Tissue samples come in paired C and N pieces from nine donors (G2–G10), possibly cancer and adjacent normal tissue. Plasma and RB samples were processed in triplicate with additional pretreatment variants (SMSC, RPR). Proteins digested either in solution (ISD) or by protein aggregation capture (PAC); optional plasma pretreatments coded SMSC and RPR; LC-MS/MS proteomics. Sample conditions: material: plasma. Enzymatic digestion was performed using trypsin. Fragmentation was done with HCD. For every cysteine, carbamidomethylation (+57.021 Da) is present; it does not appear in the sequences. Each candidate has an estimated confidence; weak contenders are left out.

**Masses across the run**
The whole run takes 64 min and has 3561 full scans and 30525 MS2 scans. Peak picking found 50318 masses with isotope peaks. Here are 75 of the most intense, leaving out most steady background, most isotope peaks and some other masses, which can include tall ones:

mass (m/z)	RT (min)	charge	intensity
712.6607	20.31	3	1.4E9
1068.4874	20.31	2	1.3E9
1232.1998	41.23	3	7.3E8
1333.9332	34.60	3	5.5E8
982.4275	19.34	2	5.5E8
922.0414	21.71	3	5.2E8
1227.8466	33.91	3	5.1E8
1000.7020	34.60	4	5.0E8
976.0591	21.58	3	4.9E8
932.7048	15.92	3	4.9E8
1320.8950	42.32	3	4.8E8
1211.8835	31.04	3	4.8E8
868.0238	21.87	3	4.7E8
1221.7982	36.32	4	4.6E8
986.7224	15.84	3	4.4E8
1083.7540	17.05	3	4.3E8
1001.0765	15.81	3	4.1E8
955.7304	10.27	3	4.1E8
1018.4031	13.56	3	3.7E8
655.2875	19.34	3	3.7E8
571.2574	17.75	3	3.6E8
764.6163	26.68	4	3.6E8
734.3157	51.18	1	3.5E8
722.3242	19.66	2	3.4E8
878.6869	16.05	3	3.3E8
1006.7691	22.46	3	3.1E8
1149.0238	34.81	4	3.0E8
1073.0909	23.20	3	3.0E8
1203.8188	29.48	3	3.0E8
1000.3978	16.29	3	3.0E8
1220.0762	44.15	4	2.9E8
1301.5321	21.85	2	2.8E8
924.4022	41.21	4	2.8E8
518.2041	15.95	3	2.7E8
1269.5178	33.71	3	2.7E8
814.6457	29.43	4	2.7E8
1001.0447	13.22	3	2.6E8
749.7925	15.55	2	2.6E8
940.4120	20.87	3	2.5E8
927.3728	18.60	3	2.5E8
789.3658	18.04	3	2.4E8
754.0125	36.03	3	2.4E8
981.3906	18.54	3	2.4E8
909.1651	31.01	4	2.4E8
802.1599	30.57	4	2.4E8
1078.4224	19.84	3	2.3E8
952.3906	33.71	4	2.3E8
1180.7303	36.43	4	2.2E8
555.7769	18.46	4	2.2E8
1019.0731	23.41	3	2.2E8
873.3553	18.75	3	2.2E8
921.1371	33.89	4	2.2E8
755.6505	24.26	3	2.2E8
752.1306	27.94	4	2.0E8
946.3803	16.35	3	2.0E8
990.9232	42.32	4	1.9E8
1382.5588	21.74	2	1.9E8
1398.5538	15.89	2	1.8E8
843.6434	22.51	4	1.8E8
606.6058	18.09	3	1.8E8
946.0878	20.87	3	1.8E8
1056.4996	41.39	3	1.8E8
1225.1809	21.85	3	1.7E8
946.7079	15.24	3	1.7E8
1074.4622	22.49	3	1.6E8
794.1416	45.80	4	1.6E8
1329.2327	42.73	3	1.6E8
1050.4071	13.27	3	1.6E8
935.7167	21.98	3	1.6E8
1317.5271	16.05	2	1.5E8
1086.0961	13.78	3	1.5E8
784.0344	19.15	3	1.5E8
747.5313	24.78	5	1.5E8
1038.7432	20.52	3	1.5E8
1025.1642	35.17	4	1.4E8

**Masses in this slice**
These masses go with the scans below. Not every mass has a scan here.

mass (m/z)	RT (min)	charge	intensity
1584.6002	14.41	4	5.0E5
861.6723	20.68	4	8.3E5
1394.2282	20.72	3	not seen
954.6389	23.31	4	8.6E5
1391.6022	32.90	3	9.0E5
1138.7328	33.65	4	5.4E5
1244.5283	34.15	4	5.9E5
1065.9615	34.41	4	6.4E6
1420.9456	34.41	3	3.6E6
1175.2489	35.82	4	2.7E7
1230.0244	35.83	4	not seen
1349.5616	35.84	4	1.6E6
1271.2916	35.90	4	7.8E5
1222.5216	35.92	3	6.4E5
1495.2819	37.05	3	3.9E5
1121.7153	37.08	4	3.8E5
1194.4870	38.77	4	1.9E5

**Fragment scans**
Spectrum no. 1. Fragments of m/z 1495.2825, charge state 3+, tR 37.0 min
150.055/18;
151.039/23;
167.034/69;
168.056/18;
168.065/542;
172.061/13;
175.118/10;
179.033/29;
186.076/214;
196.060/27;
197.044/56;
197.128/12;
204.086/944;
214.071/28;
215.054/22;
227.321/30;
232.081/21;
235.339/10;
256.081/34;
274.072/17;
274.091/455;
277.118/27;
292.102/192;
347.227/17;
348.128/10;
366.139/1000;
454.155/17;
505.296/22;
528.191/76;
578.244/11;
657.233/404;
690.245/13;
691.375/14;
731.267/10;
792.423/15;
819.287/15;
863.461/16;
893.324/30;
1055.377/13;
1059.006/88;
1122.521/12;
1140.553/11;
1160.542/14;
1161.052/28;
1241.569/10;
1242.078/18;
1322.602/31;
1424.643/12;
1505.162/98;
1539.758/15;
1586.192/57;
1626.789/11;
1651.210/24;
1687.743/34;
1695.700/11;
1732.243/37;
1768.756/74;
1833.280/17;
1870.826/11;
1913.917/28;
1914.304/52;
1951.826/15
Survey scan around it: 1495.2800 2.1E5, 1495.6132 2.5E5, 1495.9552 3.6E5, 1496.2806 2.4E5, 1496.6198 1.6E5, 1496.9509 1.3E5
Matched peaks: HexHexNAc oxonium 366.14 | HexNAc oxonium 204.09 | HexNAc-2H2O oxonium 168.07 | NeuAc-H2O oxonium 274.09 | HexHexNAcNeuAc oxonium 657.23 | HexNAc-H2O oxonium 186.08 | NeuAc oxonium 292.10 | Y1 2+ 1059.01 | Hex2HexNAc oxonium 528.19 | Y4 2+ 1322.60 | Y0 1913.92 | Y2 2+ isotope 1161.05 | b2 277.12 | y5 505.30 | Y3 2+ isotope 1242.08 | y3 347.23 | y8 863.46 | y7 792.42 | y6 691.38 | Y2 2+ 1160.54 | int. PV 197.13 | b5 578.24 | Y3 2+ 1241.57
What it could be:
1. FEVDSPVYN(HexNAc5Hex6NeuAc2)ATWSASLK, probable

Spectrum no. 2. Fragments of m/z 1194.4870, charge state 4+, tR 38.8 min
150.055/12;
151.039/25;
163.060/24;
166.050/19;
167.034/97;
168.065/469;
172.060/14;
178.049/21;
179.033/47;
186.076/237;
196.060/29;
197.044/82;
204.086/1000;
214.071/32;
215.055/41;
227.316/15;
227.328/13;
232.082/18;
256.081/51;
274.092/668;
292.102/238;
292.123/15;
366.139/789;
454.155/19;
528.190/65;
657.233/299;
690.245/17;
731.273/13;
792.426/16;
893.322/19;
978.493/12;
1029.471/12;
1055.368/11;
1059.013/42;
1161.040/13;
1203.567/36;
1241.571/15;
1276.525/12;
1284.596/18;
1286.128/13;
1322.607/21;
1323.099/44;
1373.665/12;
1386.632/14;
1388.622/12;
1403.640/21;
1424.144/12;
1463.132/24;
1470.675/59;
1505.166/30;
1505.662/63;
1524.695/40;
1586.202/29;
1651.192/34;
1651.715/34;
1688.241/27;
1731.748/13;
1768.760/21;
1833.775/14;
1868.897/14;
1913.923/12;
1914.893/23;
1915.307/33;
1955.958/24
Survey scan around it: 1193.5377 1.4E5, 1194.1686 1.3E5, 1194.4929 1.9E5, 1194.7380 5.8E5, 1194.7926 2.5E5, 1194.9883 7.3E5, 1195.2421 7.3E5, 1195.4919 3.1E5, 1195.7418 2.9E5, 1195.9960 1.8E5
Matched peaks: -
What it could be: unknown

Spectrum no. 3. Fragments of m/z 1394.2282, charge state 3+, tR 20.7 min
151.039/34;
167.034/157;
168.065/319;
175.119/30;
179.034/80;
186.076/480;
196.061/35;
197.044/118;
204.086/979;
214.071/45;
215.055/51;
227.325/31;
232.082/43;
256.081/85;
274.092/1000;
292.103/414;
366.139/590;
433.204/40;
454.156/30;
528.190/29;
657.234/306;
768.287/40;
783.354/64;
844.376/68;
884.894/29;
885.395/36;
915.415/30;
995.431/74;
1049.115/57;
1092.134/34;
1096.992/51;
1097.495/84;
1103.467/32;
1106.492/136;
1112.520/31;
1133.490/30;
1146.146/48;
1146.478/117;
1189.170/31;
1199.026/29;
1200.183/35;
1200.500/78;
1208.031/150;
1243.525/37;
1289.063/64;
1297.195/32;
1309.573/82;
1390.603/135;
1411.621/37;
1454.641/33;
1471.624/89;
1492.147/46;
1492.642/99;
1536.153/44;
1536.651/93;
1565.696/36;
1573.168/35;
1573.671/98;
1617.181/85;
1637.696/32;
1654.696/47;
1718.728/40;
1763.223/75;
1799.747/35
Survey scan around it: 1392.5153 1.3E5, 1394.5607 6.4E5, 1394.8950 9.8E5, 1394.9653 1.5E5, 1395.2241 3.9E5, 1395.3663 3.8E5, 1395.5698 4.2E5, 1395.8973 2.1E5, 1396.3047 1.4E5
Matched peaks: -
What it could be: no peptide assigned

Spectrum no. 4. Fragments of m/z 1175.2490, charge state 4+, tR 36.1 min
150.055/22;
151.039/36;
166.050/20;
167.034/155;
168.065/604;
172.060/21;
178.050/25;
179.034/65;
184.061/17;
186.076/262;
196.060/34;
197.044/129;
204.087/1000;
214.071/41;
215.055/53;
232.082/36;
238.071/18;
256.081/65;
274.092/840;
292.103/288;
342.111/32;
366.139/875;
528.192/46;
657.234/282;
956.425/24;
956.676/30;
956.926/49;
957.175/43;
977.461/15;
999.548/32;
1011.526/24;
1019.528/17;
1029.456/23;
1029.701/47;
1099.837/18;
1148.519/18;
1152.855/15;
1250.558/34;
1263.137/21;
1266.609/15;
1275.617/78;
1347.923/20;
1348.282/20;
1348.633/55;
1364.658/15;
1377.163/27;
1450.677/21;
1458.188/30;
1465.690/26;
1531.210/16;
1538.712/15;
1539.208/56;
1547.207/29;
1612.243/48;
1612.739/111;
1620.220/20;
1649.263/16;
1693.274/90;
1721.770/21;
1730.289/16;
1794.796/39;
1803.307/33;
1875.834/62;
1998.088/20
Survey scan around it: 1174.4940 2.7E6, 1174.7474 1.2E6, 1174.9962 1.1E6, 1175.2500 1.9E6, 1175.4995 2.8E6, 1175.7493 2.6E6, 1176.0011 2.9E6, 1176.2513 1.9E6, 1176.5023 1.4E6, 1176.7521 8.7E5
Matched peaks: -
What it could be: unassigned

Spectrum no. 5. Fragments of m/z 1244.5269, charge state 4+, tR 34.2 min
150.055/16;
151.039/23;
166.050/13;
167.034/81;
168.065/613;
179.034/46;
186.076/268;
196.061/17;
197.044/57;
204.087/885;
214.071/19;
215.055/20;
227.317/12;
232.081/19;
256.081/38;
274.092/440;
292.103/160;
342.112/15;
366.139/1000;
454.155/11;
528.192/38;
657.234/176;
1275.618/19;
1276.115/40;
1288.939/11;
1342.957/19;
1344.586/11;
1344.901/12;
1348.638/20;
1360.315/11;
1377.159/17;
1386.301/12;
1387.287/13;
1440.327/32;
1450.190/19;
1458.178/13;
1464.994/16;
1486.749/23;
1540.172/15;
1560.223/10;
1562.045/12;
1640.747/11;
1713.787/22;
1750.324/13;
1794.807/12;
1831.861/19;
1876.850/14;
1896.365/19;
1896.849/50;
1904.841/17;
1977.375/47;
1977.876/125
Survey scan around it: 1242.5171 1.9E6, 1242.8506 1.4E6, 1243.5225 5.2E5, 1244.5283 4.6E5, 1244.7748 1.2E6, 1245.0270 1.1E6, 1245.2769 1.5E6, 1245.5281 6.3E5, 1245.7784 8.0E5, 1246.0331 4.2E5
Matched peaks: -
What it could be: no confident match

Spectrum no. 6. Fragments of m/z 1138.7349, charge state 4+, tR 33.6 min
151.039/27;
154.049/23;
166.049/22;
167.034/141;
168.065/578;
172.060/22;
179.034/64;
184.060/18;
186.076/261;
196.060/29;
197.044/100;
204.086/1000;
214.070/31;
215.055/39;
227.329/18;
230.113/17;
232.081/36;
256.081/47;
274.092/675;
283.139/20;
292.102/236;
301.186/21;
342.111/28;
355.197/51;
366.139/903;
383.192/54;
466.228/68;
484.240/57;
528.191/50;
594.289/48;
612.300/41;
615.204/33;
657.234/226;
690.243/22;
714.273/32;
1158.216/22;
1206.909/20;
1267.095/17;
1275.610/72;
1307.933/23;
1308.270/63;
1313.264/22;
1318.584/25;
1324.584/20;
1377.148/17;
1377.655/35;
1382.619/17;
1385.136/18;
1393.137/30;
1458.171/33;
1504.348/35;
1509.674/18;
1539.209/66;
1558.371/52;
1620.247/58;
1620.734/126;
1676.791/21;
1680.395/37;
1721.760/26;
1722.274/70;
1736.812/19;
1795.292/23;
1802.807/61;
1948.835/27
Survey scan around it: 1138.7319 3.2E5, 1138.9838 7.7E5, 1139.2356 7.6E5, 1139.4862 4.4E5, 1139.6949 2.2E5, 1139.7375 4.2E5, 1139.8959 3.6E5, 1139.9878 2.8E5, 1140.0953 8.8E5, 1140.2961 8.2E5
Matched peaks: -
What it could be: not identified

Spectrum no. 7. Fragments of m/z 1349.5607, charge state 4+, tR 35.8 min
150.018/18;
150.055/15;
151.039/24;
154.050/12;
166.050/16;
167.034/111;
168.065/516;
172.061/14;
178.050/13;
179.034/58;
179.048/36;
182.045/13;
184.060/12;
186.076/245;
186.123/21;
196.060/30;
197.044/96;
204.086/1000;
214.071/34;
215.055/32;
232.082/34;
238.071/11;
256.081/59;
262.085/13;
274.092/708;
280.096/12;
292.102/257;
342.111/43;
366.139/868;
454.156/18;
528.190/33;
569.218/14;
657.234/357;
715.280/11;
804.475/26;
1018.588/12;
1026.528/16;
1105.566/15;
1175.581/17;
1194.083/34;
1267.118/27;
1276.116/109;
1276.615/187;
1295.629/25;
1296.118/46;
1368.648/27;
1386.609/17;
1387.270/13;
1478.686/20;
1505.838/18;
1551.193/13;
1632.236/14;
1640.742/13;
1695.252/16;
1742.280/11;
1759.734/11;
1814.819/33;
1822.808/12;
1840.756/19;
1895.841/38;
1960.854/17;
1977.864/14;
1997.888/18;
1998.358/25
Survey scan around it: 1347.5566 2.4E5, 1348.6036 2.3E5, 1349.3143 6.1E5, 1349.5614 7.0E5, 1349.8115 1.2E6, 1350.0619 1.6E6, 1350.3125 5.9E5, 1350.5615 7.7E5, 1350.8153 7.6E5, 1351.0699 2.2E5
Matched peaks: -
What it could be: unknown

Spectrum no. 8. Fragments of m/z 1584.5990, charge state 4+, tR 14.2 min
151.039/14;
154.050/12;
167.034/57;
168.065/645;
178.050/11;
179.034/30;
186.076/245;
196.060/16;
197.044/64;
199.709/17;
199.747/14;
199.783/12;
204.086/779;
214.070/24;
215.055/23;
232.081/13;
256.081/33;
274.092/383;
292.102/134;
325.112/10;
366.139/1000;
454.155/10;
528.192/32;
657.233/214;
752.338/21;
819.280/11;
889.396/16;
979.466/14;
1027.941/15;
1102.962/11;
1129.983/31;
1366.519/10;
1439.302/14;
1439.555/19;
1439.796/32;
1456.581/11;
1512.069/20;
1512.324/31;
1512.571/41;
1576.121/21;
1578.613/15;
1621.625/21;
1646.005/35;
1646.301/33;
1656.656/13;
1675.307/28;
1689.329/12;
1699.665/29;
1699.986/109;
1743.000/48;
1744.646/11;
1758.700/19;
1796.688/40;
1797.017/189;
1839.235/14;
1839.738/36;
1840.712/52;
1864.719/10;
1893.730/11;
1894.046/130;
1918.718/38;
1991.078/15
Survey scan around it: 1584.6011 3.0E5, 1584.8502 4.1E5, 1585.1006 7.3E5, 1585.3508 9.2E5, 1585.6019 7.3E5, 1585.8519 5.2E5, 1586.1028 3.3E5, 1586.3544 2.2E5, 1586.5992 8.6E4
Matched peaks: -
What it could be: no peptide assigned

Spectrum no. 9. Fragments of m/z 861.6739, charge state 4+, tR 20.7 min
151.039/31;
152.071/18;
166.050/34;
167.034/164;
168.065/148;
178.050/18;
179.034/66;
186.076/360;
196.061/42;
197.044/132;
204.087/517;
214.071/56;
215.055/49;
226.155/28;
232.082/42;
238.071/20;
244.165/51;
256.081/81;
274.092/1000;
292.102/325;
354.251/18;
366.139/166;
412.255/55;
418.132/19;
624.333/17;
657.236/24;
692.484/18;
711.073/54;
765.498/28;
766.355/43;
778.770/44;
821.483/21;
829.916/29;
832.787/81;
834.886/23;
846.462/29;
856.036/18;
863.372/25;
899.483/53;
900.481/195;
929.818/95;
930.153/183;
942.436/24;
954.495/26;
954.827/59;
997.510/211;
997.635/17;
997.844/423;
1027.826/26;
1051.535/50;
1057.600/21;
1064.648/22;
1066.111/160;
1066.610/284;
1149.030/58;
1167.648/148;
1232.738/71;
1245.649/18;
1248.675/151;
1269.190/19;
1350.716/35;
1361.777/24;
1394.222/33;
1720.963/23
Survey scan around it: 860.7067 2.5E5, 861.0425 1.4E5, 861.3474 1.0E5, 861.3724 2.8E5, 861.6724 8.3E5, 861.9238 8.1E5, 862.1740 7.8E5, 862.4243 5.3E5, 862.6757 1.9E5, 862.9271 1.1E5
Matched peaks: -
What it could be: unassigned

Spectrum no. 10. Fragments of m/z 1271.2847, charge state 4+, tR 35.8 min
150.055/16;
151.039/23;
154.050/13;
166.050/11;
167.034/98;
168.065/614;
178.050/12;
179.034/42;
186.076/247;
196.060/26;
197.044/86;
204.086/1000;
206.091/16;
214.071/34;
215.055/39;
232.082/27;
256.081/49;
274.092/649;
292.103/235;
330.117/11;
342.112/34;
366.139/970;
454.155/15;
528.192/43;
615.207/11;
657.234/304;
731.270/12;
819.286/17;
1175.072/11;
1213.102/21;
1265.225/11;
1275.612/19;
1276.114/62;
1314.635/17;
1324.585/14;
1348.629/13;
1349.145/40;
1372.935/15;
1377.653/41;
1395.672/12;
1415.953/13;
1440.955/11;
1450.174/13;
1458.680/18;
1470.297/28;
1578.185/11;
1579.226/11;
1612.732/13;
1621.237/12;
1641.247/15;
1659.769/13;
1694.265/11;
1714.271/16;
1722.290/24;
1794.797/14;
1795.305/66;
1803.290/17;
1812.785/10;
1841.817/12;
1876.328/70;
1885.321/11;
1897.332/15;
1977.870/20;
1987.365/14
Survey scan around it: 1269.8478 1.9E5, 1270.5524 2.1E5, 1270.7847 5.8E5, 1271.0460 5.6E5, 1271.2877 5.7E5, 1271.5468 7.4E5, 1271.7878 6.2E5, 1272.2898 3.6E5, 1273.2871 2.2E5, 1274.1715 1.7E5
Matched peaks: -
What it could be: unidentified

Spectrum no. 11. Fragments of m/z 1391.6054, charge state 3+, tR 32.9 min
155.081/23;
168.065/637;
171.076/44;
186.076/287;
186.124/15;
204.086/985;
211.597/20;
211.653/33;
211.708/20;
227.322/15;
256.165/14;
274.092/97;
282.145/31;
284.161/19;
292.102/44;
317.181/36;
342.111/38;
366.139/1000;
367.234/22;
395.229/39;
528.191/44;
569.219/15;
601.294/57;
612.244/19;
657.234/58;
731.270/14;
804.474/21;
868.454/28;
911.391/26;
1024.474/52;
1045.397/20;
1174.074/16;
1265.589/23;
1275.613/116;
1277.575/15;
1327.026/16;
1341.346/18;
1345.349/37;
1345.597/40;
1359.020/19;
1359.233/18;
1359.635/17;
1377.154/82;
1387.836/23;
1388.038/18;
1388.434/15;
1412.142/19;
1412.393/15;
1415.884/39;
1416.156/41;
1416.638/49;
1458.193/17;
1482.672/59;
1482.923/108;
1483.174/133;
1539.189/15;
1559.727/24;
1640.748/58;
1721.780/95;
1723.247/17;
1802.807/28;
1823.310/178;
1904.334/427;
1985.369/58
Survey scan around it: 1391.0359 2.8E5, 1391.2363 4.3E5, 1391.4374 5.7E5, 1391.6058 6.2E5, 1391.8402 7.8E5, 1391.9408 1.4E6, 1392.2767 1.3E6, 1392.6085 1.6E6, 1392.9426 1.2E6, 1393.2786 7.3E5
Matched peaks: -
What it could be: unknown

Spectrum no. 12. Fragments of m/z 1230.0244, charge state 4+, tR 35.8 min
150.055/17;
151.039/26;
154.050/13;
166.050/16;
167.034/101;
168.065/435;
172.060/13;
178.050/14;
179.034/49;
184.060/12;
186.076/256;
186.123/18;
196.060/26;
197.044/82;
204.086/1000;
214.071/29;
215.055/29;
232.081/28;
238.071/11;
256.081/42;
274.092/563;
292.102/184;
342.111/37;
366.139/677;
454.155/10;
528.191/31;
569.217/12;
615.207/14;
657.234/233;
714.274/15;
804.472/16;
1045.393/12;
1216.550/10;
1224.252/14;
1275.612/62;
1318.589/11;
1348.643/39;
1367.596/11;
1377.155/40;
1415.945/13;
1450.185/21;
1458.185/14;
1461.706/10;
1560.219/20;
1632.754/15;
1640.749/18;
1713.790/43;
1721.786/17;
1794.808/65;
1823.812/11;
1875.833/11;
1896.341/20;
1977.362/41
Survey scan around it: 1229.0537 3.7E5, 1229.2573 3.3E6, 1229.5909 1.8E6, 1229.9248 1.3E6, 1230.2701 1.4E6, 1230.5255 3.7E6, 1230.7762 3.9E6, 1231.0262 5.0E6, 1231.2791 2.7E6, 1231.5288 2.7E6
Matched peaks: HexNAc oxonium 204.09 | HexHexNAc oxonium 366.14 | NeuAc-H2O oxonium 274.09 | HexNAc-2H2O oxonium 168.07 | HexNAc-H2O oxonium 186.08 | HexHexNAcNeuAc oxonium 657.23 | NeuAc oxonium 292.10 | Y1 2+ 1275.61 | Y2 2+ 1377.16 | y2 342.11 | Hex2HexNAc oxonium 528.19 | int. GK 186.12 | b8 804.47 | y6 714.27 | Y3 2+ 1458.19 | y5 615.21 | y9 1045.39
What it could be:
1. LAGKPTHVNVSVVMAEVDGTCY carrying about 2570 Da of N-glycan of unsettled composition, probable

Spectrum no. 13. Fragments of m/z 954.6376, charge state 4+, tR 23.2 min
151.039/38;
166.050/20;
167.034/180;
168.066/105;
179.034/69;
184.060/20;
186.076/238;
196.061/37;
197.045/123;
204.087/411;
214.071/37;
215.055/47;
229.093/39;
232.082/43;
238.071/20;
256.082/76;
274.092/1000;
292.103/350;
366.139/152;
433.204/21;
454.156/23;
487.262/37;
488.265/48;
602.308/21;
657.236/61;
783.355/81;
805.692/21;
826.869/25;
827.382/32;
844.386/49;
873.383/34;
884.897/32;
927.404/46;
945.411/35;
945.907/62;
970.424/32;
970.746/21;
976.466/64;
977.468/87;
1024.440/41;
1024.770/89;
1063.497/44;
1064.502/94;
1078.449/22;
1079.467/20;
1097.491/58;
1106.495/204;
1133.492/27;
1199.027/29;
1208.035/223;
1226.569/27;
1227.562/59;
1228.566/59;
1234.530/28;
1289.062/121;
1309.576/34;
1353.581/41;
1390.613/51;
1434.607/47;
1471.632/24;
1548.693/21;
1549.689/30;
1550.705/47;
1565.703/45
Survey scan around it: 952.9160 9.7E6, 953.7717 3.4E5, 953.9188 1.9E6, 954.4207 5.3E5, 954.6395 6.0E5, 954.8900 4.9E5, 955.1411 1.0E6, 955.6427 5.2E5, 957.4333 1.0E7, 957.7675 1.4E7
Matched peaks: -
What it could be: not identified

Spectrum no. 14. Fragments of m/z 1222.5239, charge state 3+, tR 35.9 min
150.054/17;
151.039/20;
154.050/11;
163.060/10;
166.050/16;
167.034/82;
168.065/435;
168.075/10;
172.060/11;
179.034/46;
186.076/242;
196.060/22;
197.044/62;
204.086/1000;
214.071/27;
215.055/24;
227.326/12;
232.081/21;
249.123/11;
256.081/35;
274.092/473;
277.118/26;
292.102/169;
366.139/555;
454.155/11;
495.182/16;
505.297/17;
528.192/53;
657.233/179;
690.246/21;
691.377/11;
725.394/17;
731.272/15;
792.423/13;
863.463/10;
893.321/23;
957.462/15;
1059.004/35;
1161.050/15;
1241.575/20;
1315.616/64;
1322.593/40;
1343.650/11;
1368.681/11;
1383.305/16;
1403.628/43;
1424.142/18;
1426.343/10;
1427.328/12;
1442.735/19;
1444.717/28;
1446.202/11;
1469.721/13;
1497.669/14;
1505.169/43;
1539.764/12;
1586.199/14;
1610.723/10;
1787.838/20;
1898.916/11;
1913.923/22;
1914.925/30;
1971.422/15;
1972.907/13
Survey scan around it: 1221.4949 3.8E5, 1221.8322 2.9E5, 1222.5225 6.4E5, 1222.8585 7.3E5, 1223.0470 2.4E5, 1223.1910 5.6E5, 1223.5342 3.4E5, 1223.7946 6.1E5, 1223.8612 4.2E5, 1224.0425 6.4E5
Matched peaks: HexNAc oxonium 204.09 | HexHexNAc oxonium 366.14 | NeuAc-H2O oxonium 274.09 | HexNAc-2H2O oxonium 168.07 | HexNAc-H2O oxonium 186.08 | HexHexNAcNeuAc oxonium 657.23 | NeuAc oxonium 292.10 | Hex2HexNAc oxonium 528.19 | Y5 2+ 1403.63 | Y4 2+ 1322.59 | Y1 2+ 1059.00 | Y0 isotope 1914.93 | b2 277.12 | Y0 1913.92 | Y3 2+ 1241.58 | y5 505.30 | Y0 2+ 957.46 | y7 792.42 | a2 249.12 | y6 691.38 | y8 863.46
What it could be:
1. FEVDSPVYN(HexNAc4Hex4NeuAc1)ATWSASLK, probable

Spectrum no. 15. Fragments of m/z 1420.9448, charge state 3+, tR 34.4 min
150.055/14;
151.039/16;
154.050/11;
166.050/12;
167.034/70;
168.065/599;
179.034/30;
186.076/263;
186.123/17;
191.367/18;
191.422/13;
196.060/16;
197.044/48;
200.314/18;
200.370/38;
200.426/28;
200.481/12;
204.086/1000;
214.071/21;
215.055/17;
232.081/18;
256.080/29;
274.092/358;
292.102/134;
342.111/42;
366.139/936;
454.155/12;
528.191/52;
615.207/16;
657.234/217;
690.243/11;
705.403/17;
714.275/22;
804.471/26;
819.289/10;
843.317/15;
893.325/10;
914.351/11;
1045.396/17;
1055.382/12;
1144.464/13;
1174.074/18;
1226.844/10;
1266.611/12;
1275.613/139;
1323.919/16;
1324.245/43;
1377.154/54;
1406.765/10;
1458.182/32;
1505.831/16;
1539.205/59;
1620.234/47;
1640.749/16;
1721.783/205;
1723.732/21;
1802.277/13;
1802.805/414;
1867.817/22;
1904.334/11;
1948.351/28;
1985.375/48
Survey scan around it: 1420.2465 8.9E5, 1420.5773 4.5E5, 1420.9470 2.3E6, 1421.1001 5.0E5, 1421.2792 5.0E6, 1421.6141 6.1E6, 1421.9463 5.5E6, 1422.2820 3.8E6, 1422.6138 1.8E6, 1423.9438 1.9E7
Matched peaks: HexNAc oxonium 204.09 | HexHexNAc oxonium 366.14 | HexNAc-2H2O oxonium 168.07 | NeuAc-H2O oxonium 274.09 | HexNAc-H2O oxonium 186.08 | HexHexNAcNeuAc oxonium 657.23 | Y1 2+ 1275.61 | NeuAc oxonium 292.10 | Y4 2+ 1539.21 | Y2 2+ 1377.15 | Hex2HexNAc oxonium 528.19 | Y5 2+ 1620.23 | y2 342.11 | Y3 2+ 1458.18 | b8 804.47 | y6 714.28 | Y0 2+ 1174.07 | y9 1045.40 | b7 705.40 | int. GK 186.12 | y5 615.21 | y7 843.32 | y10 1144.46 | y8 914.35
What it could be:
1. LAGKPTHVN(HexNAc4Hex5NeuAc1)VSVVMAEVDGTCY, probable

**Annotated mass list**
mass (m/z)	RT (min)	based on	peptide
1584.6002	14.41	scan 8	unknown
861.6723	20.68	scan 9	unknown
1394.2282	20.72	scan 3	unknown
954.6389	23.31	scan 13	unknown
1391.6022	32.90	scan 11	unknown
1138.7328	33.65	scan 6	unknown
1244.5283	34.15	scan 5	unknown
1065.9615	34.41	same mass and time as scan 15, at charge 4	LAGKPTHVN(HexNAc4Hex5NeuAc1)VSVVMAEVDGTCY
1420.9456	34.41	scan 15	LAGKPTHVN(HexNAc4Hex5NeuAc1)VSVVMAEVDGTCY
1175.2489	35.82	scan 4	unknown
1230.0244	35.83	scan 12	LAGKPTHVNVSVVMAEVDGTCY carrying about 2570 Da of N-glycan of unsettled composition
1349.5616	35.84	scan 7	unknown
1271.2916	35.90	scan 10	unknown
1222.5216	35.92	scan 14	FEVDSPVYN(HexNAc4Hex4NeuAc1)ATWSASLK
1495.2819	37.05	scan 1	FEVDSPVYN(HexNAc5Hex6NeuAc2)ATWSASLK
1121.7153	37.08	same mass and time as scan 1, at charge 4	FEVDSPVYN(HexNAc5Hex6NeuAc2)ATWSASLK
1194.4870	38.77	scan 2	unknown